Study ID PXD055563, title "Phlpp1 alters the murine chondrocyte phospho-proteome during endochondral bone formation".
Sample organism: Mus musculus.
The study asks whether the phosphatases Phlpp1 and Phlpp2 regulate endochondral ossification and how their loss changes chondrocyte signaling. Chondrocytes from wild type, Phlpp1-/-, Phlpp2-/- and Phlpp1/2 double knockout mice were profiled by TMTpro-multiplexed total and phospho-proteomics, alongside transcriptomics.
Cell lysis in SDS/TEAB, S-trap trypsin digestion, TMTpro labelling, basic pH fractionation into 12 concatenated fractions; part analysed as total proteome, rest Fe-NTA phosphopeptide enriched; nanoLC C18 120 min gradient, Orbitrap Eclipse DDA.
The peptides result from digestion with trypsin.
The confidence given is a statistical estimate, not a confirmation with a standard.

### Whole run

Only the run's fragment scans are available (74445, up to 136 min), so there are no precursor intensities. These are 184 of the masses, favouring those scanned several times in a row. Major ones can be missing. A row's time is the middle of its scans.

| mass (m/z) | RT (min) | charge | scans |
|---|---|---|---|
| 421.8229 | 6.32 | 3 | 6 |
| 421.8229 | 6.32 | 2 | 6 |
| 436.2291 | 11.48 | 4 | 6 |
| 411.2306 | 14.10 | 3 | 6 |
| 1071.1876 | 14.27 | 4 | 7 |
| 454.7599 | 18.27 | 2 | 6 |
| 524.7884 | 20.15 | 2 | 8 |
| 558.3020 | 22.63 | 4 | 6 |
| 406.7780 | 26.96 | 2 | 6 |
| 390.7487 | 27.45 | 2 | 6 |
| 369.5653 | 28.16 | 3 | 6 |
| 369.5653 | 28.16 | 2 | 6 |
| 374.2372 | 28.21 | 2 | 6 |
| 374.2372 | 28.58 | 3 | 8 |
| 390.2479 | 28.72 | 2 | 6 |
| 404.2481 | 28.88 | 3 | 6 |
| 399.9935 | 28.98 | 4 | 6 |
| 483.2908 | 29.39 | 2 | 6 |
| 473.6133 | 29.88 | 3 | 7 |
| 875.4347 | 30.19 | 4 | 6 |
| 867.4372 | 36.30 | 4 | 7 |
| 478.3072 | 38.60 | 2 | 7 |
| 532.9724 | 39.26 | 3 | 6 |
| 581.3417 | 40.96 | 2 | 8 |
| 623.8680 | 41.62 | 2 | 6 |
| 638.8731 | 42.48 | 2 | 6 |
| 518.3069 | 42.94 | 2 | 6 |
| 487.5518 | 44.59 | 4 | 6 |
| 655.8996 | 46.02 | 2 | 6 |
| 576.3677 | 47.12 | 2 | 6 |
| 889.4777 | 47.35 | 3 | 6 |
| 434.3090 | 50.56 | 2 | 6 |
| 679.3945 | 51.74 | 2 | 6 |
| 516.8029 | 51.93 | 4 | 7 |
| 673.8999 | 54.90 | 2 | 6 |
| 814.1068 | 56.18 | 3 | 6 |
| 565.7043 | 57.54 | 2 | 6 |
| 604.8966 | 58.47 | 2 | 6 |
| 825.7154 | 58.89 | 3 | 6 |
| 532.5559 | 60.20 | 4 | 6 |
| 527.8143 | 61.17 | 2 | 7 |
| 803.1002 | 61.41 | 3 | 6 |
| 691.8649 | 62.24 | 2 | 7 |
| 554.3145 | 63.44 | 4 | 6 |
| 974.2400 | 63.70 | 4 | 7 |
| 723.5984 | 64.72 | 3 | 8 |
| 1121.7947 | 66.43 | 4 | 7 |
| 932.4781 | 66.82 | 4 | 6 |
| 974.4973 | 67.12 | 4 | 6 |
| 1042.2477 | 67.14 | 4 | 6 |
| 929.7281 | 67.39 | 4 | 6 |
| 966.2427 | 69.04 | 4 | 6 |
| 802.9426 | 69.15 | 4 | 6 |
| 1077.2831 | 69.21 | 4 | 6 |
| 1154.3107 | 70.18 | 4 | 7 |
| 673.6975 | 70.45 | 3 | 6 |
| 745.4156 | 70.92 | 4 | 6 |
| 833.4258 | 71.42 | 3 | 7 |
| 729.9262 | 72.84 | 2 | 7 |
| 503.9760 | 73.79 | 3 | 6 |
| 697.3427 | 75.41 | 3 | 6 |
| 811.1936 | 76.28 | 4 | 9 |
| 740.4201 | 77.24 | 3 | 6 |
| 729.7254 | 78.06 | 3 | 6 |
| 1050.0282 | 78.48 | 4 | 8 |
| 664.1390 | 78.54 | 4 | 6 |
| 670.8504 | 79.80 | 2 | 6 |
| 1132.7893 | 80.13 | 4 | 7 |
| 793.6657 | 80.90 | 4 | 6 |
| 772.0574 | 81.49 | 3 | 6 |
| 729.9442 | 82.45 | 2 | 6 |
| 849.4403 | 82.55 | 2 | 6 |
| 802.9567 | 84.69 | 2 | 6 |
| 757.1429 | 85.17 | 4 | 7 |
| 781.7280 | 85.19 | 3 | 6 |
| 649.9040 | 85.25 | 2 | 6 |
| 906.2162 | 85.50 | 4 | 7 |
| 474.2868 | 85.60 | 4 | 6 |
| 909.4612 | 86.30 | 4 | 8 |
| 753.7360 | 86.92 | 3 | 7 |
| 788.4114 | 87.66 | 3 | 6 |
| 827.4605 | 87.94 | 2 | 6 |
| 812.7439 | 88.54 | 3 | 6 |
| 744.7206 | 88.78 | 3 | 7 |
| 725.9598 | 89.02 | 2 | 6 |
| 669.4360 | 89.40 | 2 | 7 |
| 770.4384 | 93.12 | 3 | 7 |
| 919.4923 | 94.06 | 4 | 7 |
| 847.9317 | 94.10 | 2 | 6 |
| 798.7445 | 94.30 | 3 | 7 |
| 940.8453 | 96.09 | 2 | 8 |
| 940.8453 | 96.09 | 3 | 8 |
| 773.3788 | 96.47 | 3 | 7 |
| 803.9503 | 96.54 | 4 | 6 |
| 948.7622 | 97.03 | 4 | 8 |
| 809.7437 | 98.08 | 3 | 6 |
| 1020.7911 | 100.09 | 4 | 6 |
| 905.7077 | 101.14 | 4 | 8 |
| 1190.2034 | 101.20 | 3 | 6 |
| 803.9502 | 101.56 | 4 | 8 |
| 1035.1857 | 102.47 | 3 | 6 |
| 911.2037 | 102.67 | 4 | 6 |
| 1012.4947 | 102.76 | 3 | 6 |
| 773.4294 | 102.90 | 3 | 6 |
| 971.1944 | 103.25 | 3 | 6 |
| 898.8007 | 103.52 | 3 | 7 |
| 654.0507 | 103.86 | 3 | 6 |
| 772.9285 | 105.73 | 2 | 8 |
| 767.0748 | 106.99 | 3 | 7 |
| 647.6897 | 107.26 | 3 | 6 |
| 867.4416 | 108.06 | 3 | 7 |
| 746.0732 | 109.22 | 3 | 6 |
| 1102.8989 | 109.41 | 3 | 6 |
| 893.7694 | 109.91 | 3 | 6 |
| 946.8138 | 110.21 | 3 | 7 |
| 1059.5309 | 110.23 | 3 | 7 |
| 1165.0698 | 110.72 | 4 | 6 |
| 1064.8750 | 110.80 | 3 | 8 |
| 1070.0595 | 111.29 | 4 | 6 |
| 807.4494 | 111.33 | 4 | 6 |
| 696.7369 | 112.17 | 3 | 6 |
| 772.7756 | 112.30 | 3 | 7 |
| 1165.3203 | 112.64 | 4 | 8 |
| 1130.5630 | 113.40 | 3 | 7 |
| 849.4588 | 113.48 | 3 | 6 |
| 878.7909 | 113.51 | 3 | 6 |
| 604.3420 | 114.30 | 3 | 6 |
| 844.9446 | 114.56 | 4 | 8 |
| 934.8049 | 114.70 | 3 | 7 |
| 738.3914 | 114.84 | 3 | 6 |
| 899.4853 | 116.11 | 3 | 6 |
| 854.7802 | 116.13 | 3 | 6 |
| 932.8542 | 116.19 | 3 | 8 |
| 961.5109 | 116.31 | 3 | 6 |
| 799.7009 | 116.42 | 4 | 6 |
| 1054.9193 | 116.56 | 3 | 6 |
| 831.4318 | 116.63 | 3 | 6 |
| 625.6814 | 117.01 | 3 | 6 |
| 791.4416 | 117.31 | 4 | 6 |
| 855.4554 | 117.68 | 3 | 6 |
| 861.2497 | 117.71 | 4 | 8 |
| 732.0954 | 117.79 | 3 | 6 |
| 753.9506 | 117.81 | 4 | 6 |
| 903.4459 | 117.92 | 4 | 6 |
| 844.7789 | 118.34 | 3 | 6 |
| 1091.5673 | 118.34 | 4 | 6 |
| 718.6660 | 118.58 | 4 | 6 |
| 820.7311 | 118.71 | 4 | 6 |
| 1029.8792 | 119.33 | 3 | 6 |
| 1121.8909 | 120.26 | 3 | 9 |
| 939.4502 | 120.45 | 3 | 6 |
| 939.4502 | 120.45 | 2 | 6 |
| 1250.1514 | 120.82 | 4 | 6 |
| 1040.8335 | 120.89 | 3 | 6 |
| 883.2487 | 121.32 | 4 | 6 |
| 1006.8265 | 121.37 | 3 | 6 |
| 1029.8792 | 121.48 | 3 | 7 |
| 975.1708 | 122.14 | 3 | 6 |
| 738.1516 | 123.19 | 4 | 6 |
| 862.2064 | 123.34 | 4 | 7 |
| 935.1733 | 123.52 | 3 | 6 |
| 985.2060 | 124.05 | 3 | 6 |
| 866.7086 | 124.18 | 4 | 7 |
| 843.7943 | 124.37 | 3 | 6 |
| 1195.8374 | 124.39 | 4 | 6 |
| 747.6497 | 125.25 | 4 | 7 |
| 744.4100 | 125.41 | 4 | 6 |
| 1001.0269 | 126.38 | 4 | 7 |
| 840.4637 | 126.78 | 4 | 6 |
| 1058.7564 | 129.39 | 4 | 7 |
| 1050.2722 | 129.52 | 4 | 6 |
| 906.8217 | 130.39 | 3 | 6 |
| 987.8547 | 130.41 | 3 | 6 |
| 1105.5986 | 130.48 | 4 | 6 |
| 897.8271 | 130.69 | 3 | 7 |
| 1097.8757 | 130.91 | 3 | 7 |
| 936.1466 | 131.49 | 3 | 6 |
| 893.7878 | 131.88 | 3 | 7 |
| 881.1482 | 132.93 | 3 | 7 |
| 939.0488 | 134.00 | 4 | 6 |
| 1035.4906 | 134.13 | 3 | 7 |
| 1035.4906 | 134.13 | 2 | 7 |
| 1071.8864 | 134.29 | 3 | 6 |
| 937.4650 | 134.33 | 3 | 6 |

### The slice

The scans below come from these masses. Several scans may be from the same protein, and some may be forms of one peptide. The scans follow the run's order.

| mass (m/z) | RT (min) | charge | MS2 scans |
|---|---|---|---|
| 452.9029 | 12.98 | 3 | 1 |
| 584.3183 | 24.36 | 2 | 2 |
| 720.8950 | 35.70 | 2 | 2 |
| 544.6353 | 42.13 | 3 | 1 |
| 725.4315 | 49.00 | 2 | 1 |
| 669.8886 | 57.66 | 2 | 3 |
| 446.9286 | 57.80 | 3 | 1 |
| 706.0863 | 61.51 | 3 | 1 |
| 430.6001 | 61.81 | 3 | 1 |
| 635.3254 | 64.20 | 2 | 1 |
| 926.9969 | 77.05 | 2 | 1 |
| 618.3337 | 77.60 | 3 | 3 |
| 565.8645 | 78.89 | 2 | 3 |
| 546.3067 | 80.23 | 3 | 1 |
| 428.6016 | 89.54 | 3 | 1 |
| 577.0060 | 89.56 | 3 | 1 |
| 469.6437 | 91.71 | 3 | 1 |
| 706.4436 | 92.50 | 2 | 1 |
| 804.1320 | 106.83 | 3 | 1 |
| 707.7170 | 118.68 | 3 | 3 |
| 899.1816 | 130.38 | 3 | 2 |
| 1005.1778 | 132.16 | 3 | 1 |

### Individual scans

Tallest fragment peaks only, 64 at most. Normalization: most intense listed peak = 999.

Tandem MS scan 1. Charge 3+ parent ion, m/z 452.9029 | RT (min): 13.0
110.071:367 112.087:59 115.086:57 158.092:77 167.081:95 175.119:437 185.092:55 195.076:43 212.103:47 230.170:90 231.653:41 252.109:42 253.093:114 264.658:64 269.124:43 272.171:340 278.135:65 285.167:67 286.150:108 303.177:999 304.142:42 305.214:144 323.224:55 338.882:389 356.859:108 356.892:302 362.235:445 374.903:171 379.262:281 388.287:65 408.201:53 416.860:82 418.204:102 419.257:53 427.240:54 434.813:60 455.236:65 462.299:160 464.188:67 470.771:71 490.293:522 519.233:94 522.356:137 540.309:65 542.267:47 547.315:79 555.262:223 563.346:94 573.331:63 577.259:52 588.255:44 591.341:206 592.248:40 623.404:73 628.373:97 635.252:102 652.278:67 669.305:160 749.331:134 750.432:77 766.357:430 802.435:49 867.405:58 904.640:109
Sequence: (tmtpro)-GQTPNHN(deam)QR
Match probability: 99%
Runners-up: none
Source protein: Sphingomyelin phosphodiesterase 3 (Smpd3, Q9JJY3)
Fragment annotation: {"immonium H": 110.071, "immonium R-NH3": 112.087, "y1-NH3": 158.092, "y1": 175.119, "internal PN": 212.103, "internal NH": 252.109, "internal HN(deam)": 253.093, "y4++": 278.135, "y2-H2O": 285.167, "y2-NH3": 286.150, "y2": 303.177, "tag ion": 305.214, "b1": 362.235, "y3": 418.204, "a2": 462.299, "internal PNHN(deam)": 464.188, "b2": 490.293, "y4": 555.262, "a3": 563.346, "b3-H2O": 573.331, "b3": 591.341, "internal PNHN(deam)Q": 592.248, "y5-NH3": 652.278, "y5": 669.305, "y6-NH3": 749.331, "y6": 766.357, "b5": 802.435, "y7": 867.405}

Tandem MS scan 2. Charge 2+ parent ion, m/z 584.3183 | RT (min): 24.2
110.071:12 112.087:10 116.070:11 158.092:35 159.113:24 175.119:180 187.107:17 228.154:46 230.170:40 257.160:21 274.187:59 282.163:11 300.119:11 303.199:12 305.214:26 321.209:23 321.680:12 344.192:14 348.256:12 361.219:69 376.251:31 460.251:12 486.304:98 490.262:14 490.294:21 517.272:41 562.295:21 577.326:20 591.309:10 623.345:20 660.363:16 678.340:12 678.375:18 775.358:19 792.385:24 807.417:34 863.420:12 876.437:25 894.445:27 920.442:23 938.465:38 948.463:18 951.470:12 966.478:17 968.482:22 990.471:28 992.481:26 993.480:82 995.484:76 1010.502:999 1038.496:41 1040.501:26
Sequence: (tmtpro)-ANSTESVR
Match probability: 99%
Runners-up: none
Source protein: Neogenin (Neo1, P97798)
Fragment annotation: {"immonium R-NH3": 112.087, "y1-NH3": 158.092, "y1": 175.119, "y2-NH3": 257.160, "y2": 274.187, "tag ion": 305.214, "y3-NH3": 344.192, "a1": 348.256, "y3": 361.219, "b1": 376.251, "y4": 490.262, "b2": 490.294, "b3": 577.326, "y5": 591.309, "b4-H2O": 660.363, "y6": 678.340, "b4": 678.375, "y7-NH3": 775.358, "y7": 792.385, "b5": 807.417, "b6-H2O": 876.437, "b6": 894.445}

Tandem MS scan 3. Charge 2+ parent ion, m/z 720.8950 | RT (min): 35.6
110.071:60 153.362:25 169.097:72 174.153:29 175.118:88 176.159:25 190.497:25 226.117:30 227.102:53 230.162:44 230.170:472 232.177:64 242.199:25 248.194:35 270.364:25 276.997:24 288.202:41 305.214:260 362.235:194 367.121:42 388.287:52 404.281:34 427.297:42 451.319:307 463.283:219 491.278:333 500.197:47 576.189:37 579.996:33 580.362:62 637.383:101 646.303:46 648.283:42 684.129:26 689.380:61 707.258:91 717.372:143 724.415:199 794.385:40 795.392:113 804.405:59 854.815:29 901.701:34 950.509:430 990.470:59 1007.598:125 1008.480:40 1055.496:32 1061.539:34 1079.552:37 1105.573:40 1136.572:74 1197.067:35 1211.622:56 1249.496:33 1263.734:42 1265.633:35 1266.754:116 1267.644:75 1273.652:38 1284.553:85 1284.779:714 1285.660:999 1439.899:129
Sequence: (tmtpro)-GEPESGEK(tmtpro)
Match probability: 99%
Runners-up: none
Source protein: Heterochromatin protein 1-binding protein 3 (Hp1bp3, Q3TEA8)
Fragment annotation: {"tag ion": 305.214, "b1": 362.235, "y1": 451.319, "a2": 463.283, "b2": 491.278, "internal PESGE": 500.197, "y2": 580.362, "y3": 637.383, "a4": 689.380, "b4": 717.372, "y4": 724.415, "b5": 804.405, "y6": 950.509, "b7": 990.470, "y7-H2O": 1061.539, "y7": 1079.552}

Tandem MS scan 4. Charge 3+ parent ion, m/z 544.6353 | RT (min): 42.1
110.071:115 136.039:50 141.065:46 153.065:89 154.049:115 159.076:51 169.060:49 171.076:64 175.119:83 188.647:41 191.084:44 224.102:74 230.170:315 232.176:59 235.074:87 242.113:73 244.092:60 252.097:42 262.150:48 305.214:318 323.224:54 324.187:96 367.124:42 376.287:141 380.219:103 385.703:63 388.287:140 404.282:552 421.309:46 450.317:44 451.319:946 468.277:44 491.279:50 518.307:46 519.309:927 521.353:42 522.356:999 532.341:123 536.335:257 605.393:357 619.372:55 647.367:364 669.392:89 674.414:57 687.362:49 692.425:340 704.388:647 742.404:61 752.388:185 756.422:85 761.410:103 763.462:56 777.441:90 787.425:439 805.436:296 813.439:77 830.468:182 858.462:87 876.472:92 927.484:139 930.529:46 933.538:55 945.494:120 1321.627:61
Sequence: (tmtpro)-VDQGTASM(ox)AK(tmtpro)
Match probability: 99%
Runners-up: none
Source protein: Isoform 2 of Inhibitor of nuclear factor kappa-B kinase-interacting protein (Ikbip, Q9DBZ1-2)
Fragment annotation: {"internal GT-H2O": 141.065, "internal GT": 159.076, "internal SM(ox)": 235.074, "internal DQ": 244.092, "tag ion": 305.214, "a1": 376.287, "b1": 404.282, "y1": 451.319, "b2": 519.309, "y2": 522.356, "y3-CH4SO": 605.393, "a3": 619.372, "b3": 647.367, "y3": 669.392, "b4-NH3": 687.362, "y4-CH4SO": 692.425, "b4": 704.388, "y4": 756.422, "y5-CH4SO": 763.462, "a5": 777.441, "b5-H2O": 787.425, "b5": 805.436, "b6-H2O": 858.462, "b6": 876.472, "b7-H2O": 945.494}

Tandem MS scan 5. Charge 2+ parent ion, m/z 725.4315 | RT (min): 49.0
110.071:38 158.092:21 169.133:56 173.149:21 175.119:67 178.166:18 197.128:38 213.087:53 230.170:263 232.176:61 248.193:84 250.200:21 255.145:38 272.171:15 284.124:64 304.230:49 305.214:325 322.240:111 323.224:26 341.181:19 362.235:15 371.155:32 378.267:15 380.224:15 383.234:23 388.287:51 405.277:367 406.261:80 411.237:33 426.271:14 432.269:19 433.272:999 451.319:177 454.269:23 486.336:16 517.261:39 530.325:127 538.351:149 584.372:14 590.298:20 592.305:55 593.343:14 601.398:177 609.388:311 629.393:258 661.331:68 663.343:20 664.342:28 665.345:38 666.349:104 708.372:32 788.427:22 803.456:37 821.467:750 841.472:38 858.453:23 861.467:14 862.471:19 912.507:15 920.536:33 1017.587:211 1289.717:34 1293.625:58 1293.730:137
Sequence: (tmtpro)-QPVPDASK(tmtpro)
Match probability: 99%
Runners-up: none
Source protein: PDZ and LIM domain protein 7 (Pdlim7, Q3TJD7)
Fragment annotation: {"internal PV-CO": 169.133, "internal PV": 197.128, "internal PD": 213.087, "internal PDA": 284.124, "tag ion": 305.214, "internal PDAS": 371.155, "a1": 405.277, "y5++": 411.237, "b1": 433.272, "y1": 451.319, "b2": 530.325, "y2": 538.351, "a3": 601.398, "y3": 609.388, "b3": 629.393, "y5-H2O": 803.456, "y5": 821.467, "b5": 841.472, "b6": 912.507, "y6": 920.536, "y7": 1017.587}

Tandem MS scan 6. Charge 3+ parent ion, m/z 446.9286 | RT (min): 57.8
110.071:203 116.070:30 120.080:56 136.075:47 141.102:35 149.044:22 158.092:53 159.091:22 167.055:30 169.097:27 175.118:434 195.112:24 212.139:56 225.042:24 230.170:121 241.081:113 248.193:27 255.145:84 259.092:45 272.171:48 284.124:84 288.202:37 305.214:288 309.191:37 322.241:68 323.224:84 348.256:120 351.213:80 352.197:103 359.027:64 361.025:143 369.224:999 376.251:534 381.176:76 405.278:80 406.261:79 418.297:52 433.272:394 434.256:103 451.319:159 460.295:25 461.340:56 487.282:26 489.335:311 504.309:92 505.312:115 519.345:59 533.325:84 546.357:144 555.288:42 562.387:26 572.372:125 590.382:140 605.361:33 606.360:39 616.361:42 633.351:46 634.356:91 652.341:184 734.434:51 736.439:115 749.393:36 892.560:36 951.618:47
Sequence: (tmtpro)-ALTPPADPPR
Match probability: 99%
Runners-up: none
Source protein: PDZ and LIM domain protein 7 (Pdlim7, Q3TJD7)
Fragment annotation: {"internal PA-CO": 141.102, "y1-NH3": 158.092, "internal PA": 169.097, "y1": 175.118, "internal PP": 195.112, "y2-NH3": 255.145, "y2": 272.171, "internal PAD": 284.124, "tag ion": 305.214, "a1": 348.256, "y3-H2O": 351.213, "y3-NH3": 352.197, "y3": 369.224, "b1": 376.251, "internal PPAD": 381.176, "a2": 461.340, "b2": 489.335, "y5": 555.288, "a3": 562.387, "b3-H2O": 572.372, "b3": 590.382, "y6": 652.341, "y7": 749.393}

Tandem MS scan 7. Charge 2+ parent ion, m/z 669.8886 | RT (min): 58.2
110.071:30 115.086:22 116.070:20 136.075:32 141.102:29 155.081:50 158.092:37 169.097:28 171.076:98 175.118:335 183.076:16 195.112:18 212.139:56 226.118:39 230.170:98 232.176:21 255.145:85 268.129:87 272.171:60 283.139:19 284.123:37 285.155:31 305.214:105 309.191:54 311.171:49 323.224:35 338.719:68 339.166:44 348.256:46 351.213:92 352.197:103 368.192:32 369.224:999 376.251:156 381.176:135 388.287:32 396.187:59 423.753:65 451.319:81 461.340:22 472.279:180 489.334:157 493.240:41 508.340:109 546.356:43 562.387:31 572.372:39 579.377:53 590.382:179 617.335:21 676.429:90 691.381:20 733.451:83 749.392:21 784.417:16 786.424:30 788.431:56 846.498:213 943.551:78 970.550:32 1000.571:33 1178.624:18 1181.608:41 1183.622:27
Same neutral mass as scan 6, in a different charge state and at about the same time. Recurring here: scan 6's b1, b2, b3, y1, y2, y3 and y7.
Sequence: (tmtpro)-ALTPPADPPR
Match probability: 99%
Runners-up: none
Source protein: PDZ and LIM domain protein 7 (Pdlim7, Q3TJD7)
Fragment annotation: {"internal PA-CO": 141.102, "y1-NH3": 158.092, "internal PA": 169.097, "y1": 175.118, "internal PP": 195.112, "y2-NH3": 255.145, "y2": 272.171, "internal PAD": 284.123, "tag ion": 305.214, "a1": 348.256, "y3-H2O": 351.213, "y3-NH3": 352.197, "y3": 369.224, "b1": 376.251, "internal PPAD": 381.176, "a2": 461.340, "b2": 489.334, "a3": 562.387, "b3-H2O": 572.372, "b3": 590.382, "y7": 749.392, "b7": 970.550}

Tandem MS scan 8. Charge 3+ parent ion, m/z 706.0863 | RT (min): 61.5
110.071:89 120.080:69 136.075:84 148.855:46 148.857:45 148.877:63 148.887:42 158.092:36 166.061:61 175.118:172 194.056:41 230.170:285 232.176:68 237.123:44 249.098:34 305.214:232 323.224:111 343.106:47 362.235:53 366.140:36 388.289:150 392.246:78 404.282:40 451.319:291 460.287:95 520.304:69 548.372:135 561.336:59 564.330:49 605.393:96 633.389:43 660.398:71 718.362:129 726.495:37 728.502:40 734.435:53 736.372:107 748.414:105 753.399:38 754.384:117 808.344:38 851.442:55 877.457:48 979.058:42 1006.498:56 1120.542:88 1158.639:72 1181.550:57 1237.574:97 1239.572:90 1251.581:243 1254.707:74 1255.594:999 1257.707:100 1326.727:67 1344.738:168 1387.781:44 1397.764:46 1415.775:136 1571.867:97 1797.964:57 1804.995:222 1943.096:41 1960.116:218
Sequence: (tmtpro)-SQLDEENLK(tmtpro)K(tmtpro)
Match probability: 90%
Runners-up: none
Source protein: Serine/threonine-protein kinase SIK3 (Sik3, Q6P4S6)
Fragment annotation: {"tag ion": 305.214, "b1": 392.246, "y1": 451.319, "b2": 520.304, "a3": 605.393, "b3": 633.389, "b4": 748.414, "b5": 877.457, "b6": 1006.498, "b7": 1120.542}

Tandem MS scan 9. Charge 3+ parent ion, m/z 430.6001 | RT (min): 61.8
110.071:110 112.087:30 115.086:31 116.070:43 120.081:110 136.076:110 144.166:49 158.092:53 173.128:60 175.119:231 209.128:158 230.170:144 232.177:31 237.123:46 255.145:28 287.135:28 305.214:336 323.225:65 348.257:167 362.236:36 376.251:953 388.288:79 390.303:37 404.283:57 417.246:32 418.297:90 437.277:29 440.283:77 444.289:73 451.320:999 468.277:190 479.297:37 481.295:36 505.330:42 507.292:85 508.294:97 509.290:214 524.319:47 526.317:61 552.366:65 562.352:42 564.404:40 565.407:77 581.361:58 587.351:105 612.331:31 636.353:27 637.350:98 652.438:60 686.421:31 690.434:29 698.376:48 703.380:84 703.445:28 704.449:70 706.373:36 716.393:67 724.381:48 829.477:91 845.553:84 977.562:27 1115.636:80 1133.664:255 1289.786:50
Sequence: (tmtpro)-RIEGLIER
Match probability: 90%
Runners-up: none
Source protein: Cullin-3 (Cul3, Q9JLV5)
Fragment annotation: {"immonium R-NH3": 112.087, "y1-NH3": 158.092, "y1": 175.119, "y3++": 209.128, "y2-NH3": 287.135, "tag ion": 305.214, "y3": 417.246, "b5++": 437.277, "y5": 587.351, "b3-NH3": 686.421, "b3": 703.445, "y6": 716.393, "y7": 829.477, "prec": 1289.786}

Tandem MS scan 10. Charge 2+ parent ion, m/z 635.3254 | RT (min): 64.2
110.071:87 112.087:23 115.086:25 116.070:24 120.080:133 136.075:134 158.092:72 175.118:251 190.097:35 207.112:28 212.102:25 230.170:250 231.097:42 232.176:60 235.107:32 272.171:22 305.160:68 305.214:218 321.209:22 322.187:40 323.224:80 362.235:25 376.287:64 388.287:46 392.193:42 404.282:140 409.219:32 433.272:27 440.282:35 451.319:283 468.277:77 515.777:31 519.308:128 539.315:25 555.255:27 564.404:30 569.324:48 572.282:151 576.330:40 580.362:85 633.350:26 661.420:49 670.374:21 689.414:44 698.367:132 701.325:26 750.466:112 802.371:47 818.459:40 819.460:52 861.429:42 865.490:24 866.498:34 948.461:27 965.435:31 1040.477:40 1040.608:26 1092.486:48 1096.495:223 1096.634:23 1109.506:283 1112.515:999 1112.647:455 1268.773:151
Sequence: (tmtpro)-YTEYSFR
Match probability: 99%
Runners-up: none
Source protein: Neogenin (Neo1, P97798)
Fragment annotation: {"immonium R-NH3": 112.087, "immonium F": 120.080, "immonium Y": 136.075, "y1-NH3": 158.092, "y1": 175.118, "y2-NH3": 305.160, "tag ion": 305.214, "y2": 322.187, "y3-NH3": 392.193, "y3": 409.219, "a1": 440.282, "b1": 468.277, "y4-NH3": 555.255, "b2": 569.324, "y4": 572.282, "a3": 670.374, "b3": 698.367, "y5": 701.325, "y6": 802.371, "b4": 861.429, "b5": 948.461}

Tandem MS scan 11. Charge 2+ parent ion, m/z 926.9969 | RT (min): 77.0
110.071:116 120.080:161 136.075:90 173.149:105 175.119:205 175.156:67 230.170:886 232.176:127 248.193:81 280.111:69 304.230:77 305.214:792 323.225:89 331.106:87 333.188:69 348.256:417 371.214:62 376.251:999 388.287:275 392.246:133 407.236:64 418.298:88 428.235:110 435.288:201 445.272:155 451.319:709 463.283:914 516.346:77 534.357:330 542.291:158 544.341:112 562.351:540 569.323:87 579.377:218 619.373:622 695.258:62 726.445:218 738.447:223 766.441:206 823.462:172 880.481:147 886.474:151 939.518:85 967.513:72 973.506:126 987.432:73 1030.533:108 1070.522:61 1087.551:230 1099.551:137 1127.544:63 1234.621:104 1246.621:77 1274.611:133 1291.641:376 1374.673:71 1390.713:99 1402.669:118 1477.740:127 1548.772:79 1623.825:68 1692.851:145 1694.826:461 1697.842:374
Sequence: (tmtpro)-ASVGFGGSC(cam)FQK(tmtpro)
Match probability: 99%
Runners-up: none
Source protein: UDP-glucose 6-dehydrogenase (Ugdh, O70475)
Fragment annotation: {"immonium F": 120.080, "tag ion": 305.214, "a1": 348.256, "b1": 376.251, "a2": 435.288, "b2-H2O": 445.272, "y1": 451.319, "b2": 463.283, "a3": 534.357, "b3-H2O": 544.341, "b3": 562.351, "y2": 579.377, "b4": 619.373, "y3": 726.445, "a5": 738.447, "b5": 766.441, "b6": 823.462, "b7": 880.481, "y4": 886.474, "a8": 939.518, "b8": 967.513, "y5": 973.506, "y6": 1030.533, "y7-NH3": 1070.522, "y7": 1087.551, "a9": 1099.551, "b9": 1127.544, "y8": 1234.621, "a10": 1246.621, "b10": 1274.611, "y9": 1291.641, "a11": 1374.673, "y10": 1390.713, "b11": 1402.669, "y11": 1477.740}

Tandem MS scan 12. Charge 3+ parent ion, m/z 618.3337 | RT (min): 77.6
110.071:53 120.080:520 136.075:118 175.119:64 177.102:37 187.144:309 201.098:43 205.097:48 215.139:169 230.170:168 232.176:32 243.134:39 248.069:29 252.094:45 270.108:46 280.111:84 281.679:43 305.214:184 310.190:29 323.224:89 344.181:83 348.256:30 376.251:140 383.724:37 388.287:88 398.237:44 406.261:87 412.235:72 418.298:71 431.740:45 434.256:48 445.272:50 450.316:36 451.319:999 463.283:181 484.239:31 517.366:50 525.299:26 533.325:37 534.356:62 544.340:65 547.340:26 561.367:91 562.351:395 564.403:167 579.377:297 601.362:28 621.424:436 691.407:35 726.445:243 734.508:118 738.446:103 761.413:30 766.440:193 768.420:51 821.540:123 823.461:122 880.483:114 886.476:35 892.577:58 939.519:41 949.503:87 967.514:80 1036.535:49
Same neutral mass as scan 11, at another charge. Shared peaks include scan 11's b5, b6, b7, b8, y1, y2, y3 and y4.
Sequence: (tmtpro)-ASVGFGGSC(cam)FQK(tmtpro)
Match probability: 99%
Runners-up: none
Source protein: UDP-glucose 6-dehydrogenase (Ugdh, O70475)
Fragment annotation: {"immonium F": 120.080, "internal GF-CO": 177.102, "internal GF": 205.097, "internal SC(cam)": 248.069, "y2-NH3++": 281.679, "tag ion": 305.214, "a1": 348.256, "b1": 376.251, "b2-H2O": 445.272, "y1": 451.319, "b2": 463.283, "a3": 534.356, "b3-H2O": 544.340, "y2-H2O": 561.367, "b3": 562.351, "y2": 579.377, "b4-H2O": 601.362, "y3": 726.445, "a5": 738.446, "b5": 766.440, "b6": 823.461, "b7": 880.483, "y4": 886.476, "a8": 939.519, "b8-H2O": 949.503, "b8": 967.514}

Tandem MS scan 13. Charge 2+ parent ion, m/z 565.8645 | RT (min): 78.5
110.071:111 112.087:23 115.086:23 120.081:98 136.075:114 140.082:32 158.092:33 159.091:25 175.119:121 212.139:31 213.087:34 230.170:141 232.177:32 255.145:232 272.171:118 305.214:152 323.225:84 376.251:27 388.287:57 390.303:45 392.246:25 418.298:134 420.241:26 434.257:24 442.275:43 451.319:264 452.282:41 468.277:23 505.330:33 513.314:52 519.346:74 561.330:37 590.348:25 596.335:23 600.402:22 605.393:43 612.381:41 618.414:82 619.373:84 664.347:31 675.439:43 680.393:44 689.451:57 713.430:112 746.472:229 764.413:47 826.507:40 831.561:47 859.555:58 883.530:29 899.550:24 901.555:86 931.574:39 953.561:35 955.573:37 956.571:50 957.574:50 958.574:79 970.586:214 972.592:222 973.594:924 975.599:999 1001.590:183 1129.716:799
Sequence: (tmtpro)-LTVAGLPR
Match probability: 99%
Runners-up: none
Source protein: Neogenin (Neo1, P97798)
Fragment annotation: {"immonium R-NH3": 112.087, "y1-NH3": 158.092, "y1": 175.119, "y2-NH3": 255.145, "y2": 272.171, "tag ion": 305.214, "a1": 390.303, "b1": 418.298, "y4": 442.275, "y5": 513.314, "b2": 519.346, "b3-H2O": 600.402, "y6": 612.381, "b3": 618.414, "b4": 689.451, "y7": 713.430, "b5": 746.472, "a6": 831.561, "b6": 859.555}

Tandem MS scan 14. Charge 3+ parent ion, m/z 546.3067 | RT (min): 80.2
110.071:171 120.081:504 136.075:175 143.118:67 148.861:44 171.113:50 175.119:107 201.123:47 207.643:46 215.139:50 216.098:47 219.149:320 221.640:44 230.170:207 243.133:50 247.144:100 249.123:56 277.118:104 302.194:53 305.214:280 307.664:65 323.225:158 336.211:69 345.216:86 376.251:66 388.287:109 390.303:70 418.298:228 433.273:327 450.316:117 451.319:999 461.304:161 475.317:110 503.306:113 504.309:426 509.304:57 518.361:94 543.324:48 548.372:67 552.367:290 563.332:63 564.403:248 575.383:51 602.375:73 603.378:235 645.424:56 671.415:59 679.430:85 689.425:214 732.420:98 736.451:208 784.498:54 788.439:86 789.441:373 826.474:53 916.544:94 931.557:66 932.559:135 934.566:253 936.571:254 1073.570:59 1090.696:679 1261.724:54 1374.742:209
Sequence: VFELMTNLHTK(tmtpro)
Match probability: 99%
Runners-up: none
Source protein: Proteasome activator complex subunit 1 (Psme1, P97371)
Fragment annotation: {"immonium H": 110.071, "immonium F": 120.081, "a2": 219.149, "b2": 247.144, "tag ion": 305.214, "y3-H2O++": 336.211, "y3++": 345.216, "y1": 451.319, "y6++": 509.304, "y2": 552.367, "y3-H2O": 671.415, "y3": 689.425, "y4-H2O": 784.498, "y5": 916.544, "y8": 1261.724}

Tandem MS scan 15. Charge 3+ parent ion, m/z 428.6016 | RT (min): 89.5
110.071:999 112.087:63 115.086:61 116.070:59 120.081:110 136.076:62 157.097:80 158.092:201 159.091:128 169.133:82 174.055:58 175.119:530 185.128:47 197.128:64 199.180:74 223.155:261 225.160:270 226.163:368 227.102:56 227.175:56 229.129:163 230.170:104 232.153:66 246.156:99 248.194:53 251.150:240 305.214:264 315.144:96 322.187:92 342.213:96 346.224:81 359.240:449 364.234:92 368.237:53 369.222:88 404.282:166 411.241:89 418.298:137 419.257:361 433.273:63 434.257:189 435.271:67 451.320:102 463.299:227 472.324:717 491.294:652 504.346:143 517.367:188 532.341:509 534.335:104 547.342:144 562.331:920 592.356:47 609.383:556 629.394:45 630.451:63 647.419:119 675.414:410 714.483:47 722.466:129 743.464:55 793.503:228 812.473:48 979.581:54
Sequence: (tmtpro)-WALHILAR
Match probability: 99%
Runners-up: none
Source protein: Importin-7 (Ipo7, Q9EPL8)
Fragment annotation: {"immonium H": 110.071, "immonium R-NH3": 112.087, "y1-NH3": 158.092, "immonium W": 159.091, "y1": 175.119, "internal AL": 185.128, "internal IL-CO": 199.180, "internal LH-CO": 223.155, "internal IL": 227.175, "y2-NH3": 229.129, "y2": 246.156, "internal LH": 251.150, "tag ion": 305.214, "internal ALH": 322.187, "y3-NH3": 342.213, "y3": 359.240, "internal LHI": 364.234, "internal ALHI": 435.271, "a1": 463.299, "y4": 472.324, "b1": 491.294, "a2": 534.335, "b2": 562.331, "y5-NH3": 592.356, "y5": 609.383, "a3": 647.419, "b3": 675.414, "y6": 722.466, "y7": 793.503, "b4": 812.473}

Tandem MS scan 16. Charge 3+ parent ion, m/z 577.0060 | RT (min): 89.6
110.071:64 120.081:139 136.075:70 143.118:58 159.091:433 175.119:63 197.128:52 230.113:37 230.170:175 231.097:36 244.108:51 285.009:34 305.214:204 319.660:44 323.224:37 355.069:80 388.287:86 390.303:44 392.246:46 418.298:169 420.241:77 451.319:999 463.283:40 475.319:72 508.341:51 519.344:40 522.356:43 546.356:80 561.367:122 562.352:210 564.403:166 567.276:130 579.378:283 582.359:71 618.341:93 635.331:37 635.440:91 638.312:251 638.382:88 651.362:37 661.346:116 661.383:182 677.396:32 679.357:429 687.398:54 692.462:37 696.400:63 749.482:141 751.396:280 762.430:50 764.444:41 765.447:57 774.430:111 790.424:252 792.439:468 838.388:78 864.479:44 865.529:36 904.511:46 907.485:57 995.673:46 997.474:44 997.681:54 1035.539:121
Sequence: (tmtpro)-M(ox)DAILTEAIK(tmtpro)
Match probability: 99%
Runners-up: none
Source protein: Heterochromatin protein 1-binding protein 3 (Hp1bp3, Q3TEA8)
Fragment annotation: {"tag ion": 305.214, "y1": 451.319, "y7++": 546.356, "y2": 564.403, "b2": 567.276, "y3": 635.440, "b3": 638.312, "b4-CH4SO": 687.398, "b4": 751.396, "b5": 864.479, "y5": 865.529}
Likely co-fragmented peptide: (tmtpro)-SADTLWGIQK(tmtpro) (3+), giving b2 463.283, y2 579.378, b4 679.357, y3 692.462, y4 749.482, b5 792.439, b7 1035.539

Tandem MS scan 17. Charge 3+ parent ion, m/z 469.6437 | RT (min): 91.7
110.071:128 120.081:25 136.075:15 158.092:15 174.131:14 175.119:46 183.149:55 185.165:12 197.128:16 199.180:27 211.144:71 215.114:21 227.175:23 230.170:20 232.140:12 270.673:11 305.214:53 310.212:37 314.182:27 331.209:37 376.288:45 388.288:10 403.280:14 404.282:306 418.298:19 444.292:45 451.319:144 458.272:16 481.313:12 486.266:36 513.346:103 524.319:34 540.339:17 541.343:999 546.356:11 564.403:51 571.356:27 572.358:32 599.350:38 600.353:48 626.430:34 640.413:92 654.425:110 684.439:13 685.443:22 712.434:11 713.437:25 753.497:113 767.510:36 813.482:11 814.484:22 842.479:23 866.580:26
Sequence: (tmtpro)-VHILVPLVGR
Match probability: 99%
Runners-up: none
Source protein: Chondroitin sulfate synthase 3 (Chsy3, Q5DTK1)
Fragment annotation: {"immonium H": 110.071, "y1-NH3": 158.092, "y1": 175.119, "internal PL-CO": 183.149, "internal VP": 197.128, "internal IL-CO": 199.180, "internal PL": 211.144, "y2-NH3": 215.114, "internal IL": 227.175, "y2": 232.140, "tag ion": 305.214, "internal LVP": 310.212, "y3-NH3": 314.182, "y3": 331.209, "a1": 376.288, "b1": 404.282, "y4": 444.292, "a2": 513.346, "y5-NH3": 524.319, "b2": 541.343, "a3": 626.430, "y6": 640.413, "b3": 654.425, "y7": 753.497, "b4": 767.510, "b5": 866.580}

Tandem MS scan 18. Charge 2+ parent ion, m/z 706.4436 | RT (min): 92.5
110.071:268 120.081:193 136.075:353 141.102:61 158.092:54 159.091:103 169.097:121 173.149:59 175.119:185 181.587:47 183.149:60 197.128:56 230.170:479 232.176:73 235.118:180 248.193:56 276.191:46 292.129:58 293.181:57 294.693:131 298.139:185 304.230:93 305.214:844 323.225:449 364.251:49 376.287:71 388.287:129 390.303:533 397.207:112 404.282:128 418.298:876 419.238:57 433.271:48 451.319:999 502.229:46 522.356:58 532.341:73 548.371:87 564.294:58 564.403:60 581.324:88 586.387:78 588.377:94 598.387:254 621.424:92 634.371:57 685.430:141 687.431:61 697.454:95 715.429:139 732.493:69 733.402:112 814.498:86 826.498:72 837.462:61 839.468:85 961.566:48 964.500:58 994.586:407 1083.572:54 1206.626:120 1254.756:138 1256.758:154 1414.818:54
Sequence: (tmtpro)-LPAEVFK(tmtpro)
Match probability: 98%
Runners-up: none
Source protein: Bifunctional polynucleotide phosphatase/kinase (Pnkp, Q9JLV6)
Fragment annotation: {"immonium F": 120.081, "internal PAE": 298.139, "tag ion": 305.214, "a1": 390.303, "internal PAEV": 397.207, "b1": 418.298, "y1": 451.319, "b3": 586.387, "y2": 598.387, "a4": 687.431, "y3": 697.454, "b4": 715.429, "b5": 814.498, "y4": 826.498, "b6": 961.566, "y6": 994.586}

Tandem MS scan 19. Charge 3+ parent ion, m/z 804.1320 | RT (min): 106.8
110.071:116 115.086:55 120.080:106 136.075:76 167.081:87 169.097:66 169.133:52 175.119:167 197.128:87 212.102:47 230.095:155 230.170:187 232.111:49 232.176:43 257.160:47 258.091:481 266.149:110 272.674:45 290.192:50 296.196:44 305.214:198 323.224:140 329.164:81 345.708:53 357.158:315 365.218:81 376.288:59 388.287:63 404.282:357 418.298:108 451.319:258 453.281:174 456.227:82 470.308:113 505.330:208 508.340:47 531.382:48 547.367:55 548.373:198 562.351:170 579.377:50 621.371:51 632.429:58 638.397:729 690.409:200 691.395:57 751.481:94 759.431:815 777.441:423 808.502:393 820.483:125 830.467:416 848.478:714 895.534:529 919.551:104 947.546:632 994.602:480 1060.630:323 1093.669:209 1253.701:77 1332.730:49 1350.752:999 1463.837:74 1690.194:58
Sequence: (tmtpro)-VTGQSAVLPC(cam)VVSGLPAPVVR
Match probability: 99%
Runners-up: none
Source protein: Neogenin (Neo1, P97798)
Fragment annotation: {"internal PA": 169.097, "internal PV-CO": 169.133, "y1": 175.119, "internal PV": 197.128, "internal PC(cam)-CO": 230.095, "y2-NH3": 257.160, "internal PC(cam)": 258.091, "internal PAP": 266.149, "internal PVV": 296.196, "tag ion": 305.214, "internal PC(cam)V": 357.158, "internal PAPV": 365.218, "a1": 376.288, "b1": 404.282, "y4-NH3": 453.281, "internal PC(cam)VV": 456.227, "y4": 470.308, "b2": 505.330, "b3": 562.351, "y6-NH3": 621.371, "y6": 638.397, "b4": 690.409, "y7": 751.481, "b5-H2O": 759.431, "b5": 777.441, "y8": 808.502, "a6": 820.483, "b6-H2O": 830.467, "b6": 848.478, "y9": 895.534, "a7": 919.551, "b7": 947.546, "y10": 994.602, "b8": 1060.630, "y11": 1093.669, "y12": 1253.701, "y13": 1350.752, "y14": 1463.837}

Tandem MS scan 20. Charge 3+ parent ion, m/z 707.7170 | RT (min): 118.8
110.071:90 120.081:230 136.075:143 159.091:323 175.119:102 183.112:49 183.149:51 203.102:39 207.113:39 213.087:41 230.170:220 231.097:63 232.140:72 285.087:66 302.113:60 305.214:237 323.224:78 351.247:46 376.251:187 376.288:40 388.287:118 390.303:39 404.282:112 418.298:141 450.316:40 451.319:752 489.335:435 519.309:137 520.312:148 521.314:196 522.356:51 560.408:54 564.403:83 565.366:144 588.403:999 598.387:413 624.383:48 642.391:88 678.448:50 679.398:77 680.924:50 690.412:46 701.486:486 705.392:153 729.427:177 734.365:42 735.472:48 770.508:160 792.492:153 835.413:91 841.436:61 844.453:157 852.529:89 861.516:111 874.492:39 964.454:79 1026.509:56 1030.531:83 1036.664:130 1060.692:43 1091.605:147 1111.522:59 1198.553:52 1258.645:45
Sequence: (tmtpro)-ALVIC(cam)TEWDMFK(tmtpro)
Match probability: 99%
Runners-up: none
Source protein: UDP-glucose 6-dehydrogenase (Ugdh, O70475)
Fragment annotation: {"immonium F": 120.081, "immonium W": 159.091, "internal TE-CO": 203.102, "internal TE-H2O": 213.087, "internal TE": 231.097, "internal WD": 302.113, "tag ion": 305.214, "b1": 376.251, "y1": 451.319, "b2": 489.335, "a3": 560.408, "b3": 588.403, "y2": 598.387, "b4": 701.486, "y3": 729.427, "y4": 844.453, "b5": 861.516, "y5": 1030.531, "b7": 1091.605}

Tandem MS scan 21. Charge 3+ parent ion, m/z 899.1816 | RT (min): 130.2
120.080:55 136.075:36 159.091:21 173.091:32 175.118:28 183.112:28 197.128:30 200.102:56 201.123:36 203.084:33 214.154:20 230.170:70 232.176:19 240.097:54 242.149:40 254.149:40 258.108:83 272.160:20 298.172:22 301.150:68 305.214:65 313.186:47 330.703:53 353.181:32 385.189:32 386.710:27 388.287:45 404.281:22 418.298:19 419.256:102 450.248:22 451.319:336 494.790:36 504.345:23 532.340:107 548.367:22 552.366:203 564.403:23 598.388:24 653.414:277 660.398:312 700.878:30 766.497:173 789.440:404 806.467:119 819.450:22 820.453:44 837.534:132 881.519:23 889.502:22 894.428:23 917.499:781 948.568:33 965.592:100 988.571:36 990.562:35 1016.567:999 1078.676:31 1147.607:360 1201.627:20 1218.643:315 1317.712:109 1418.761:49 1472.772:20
Sequence: (tmtpro)-NLQEQVMAVTAQIQALTTK(tmtpro)
Match probability: 99%
Runners-up: none
Source protein: Neuroguidin (Ngdn, Q9DB96)
Fragment annotation: {"internal TA": 173.091, "internal VT-H2O": 183.112, "internal AQ": 200.102, "internal VT": 201.123, "internal MA": 203.084, "internal LQ-CO": 214.154, "internal QE-H2O": 240.097, "internal LQ": 242.149, "internal AVT-H2O": 254.149, "internal QE": 258.108, "internal AVT": 272.160, "internal TAQ": 301.150, "tag ion": 305.214, "internal AQI": 313.186, "b1": 419.256, "y1": 451.319, "a2": 504.345, "b2": 532.340, "y2": 552.366, "y3": 653.414, "b3": 660.398, "y4": 766.497, "b4": 789.440, "y5": 837.534, "a5": 889.502, "b5": 917.499, "y6-NH3": 948.568, "y6": 965.592, "a6": 988.571, "b6": 1016.567, "y7": 1078.676, "b7": 1147.607, "b8-NH3": 1201.627, "b8": 1218.643, "b9": 1317.712, "b10": 1418.761, "b11-NH3": 1472.772}

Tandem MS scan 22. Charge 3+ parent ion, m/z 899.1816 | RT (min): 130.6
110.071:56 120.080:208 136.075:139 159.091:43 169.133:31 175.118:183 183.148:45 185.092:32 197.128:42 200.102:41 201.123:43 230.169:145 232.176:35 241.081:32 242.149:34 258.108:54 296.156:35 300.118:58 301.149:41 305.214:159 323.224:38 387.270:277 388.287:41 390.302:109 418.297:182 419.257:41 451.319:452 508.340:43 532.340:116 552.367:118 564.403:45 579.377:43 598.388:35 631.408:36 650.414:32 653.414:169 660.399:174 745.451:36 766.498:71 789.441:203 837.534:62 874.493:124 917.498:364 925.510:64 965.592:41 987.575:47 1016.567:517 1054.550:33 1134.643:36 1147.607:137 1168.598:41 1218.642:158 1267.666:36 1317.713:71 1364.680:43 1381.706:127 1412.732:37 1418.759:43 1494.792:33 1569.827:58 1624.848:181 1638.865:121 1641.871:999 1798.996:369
The same precursor as scan 21 and at about the same time. Shared peaks include that scan's b9, b10, y1, y2, y3, y4, y5 and y6.
Sequence: (tmtpro)-NLQEQVMAVTAQIQALTTK(tmtpro)
Match probability: 99%
Runners-up: none
Source protein: Neuroguidin (Ngdn, Q9DB96)
Fragment annotation: {"internal TAQ": 301.149, "tag ion": 305.214, "b1": 419.257, "y1": 451.319, "b2": 532.340, "y2": 552.367, "y3": 653.414, "b3": 660.399, "y4": 766.498, "b4": 789.441, "y5": 837.534, "b5": 917.498, "y6": 965.592, "b6": 1016.567, "b7": 1147.607, "b8": 1218.642, "b9": 1317.713, "b10": 1418.759}
Likely co-fragmented peptide: (tmtpro)-INVNEIFYDLVR (2+), giving y1 175.118, y3 387.270, b3 631.408, b4 745.451, b5 874.493, y7 925.510, b6 987.575, y8 1054.550, b7 1134.643, y9 1168.598, y10 1267.666, y11 1381.706, b9 1412.732

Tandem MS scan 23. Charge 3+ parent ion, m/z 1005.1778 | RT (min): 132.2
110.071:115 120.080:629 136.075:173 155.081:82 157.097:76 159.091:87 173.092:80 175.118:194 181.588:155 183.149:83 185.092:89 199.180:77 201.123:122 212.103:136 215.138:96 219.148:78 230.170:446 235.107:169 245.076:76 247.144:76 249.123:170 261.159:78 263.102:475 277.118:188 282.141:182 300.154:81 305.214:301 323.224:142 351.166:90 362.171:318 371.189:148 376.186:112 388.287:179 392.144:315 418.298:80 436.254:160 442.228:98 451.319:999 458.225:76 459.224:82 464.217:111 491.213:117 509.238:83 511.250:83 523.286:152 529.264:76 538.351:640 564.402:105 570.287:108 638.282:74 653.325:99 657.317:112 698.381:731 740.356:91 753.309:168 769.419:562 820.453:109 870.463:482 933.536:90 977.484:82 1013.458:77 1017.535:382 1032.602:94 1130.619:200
Sequence: FDVFEDFISPTTAAQTLLFTAC(cam)SK(tmtpro)
Match probability: 99%
Runners-up: none
Source protein: Importin-7 (Ipo7, Q9EPL8)
Fragment annotation: {"immonium F": 120.080, "internal TA-H2O": 155.081, "internal SP-CO": 157.097, "internal TA": 173.092, "internal SP": 185.092, "internal IS": 201.123, "internal TL": 215.138, "internal VF-CO": 219.148, "a2": 235.107, "internal ED": 245.076, "internal VF": 247.144, "internal FT": 249.123, "internal FI": 261.159, "b2": 263.102, "internal FE": 277.118, "internal PTT": 300.154, "tag ion": 305.214, "b3": 362.171, "internal PTTA": 371.189, "internal VFE": 376.186, "internal FED": 392.144, "internal PTTAA": 442.228, "y1": 451.319, "internal DVFE": 491.213, "b4": 509.238, "y2": 538.351, "internal PTTAAQ": 570.287, "b5": 638.282, "y3": 698.381, "b6": 753.309, "y4": 769.419, "y5": 870.463, "b8": 1013.458, "y6": 1017.535, "y7": 1130.619}

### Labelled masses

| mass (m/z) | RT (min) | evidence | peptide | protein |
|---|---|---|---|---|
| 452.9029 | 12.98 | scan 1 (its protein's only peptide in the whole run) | (tmtpro)-GQTPNHN(deam)QR | Smpd3 (rests on one peptide) |
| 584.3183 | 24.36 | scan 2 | (tmtpro)-ANSTESVR | Neo1 |
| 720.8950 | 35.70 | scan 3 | (tmtpro)-GEPESGEK(tmtpro) | Hp1bp3 |
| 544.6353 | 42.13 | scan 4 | (tmtpro)-VDQGTASM(ox)AK(tmtpro) | Ikbip |
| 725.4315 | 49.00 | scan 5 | (tmtpro)-QPVPDASK(tmtpro) | Pdlim7 |
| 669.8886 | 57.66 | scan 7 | (tmtpro)-ALTPPADPPR | Pdlim7 |
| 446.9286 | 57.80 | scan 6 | (tmtpro)-ALTPPADPPR | Pdlim7 |
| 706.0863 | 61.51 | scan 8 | (tmtpro)-SQLDEENLK(tmtpro)K(tmtpro) | Sik3 |
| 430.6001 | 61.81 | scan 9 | (tmtpro)-RIEGLIER | Cul3 |
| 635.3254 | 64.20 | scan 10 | (tmtpro)-YTEYSFR | Neo1 |
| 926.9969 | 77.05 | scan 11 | (tmtpro)-ASVGFGGSC(cam)FQK(tmtpro) | Ugdh |
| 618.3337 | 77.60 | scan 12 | (tmtpro)-ASVGFGGSC(cam)FQK(tmtpro) | Ugdh |
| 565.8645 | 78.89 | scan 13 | (tmtpro)-LTVAGLPR | Neo1 |
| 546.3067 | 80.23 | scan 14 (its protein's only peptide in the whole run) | VFELMTNLHTK(tmtpro) | Psme1 (rests on one peptide) |
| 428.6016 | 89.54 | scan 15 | (tmtpro)-WALHILAR | Ipo7 |
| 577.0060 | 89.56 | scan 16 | (tmtpro)-M(ox)DAILTEAIK(tmtpro) | Hp1bp3 |
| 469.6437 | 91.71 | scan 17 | (tmtpro)-VHILVPLVGR | Chsy3 |
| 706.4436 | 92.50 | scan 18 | (tmtpro)-LPAEVFK(tmtpro) | Pnkp |
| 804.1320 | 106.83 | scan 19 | (tmtpro)-VTGQSAVLPC(cam)VVSGLPAPVVR | Neo1 |
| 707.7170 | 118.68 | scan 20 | (tmtpro)-ALVIC(cam)TEWDMFK(tmtpro) | Ugdh |
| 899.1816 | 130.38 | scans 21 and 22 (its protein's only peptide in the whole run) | (tmtpro)-NLQEQVMAVTAQIQALTTK(tmtpro) | Ngdn (rests on one peptide) |
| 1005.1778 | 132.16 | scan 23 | FDVFEDFISPTTAAQTLLFTAC(cam)SK(tmtpro) | Ipo7 |

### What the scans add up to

- Scans 2, 10, 13 and 19: 4 peptides of Neogenin (Neo1, P97798). These scans cover residues 157-164, 272-292, 633-639 and 1328-1335 of its 1492 residues.
- Scans 3 and 16: 2 peptides of Heterochromatin protein 1-binding protein 3 (Hp1bp3, Q3TEA8). These scans cover residues 98-105 and 163-172 of its 554 residues.
- Scans 5, 6 and 7: 2 peptides of PDZ and LIM domain protein 7 (Pdlim7, Q3TJD7). These scans cover residues 94-103 and 138-145 of its 457 residues.
- Scans 11, 12 and 20: 2 peptides of UDP-glucose 6-dehydrogenase (Ugdh, O70475). These scans cover residues 268-279 and 410-421 of its 493 residues.
- Scans 15 and 23: 2 peptides of Importin-7 (Ipo7, Q9EPL8). These scans cover residues 263-270 and 380-403 of its 1038 residues.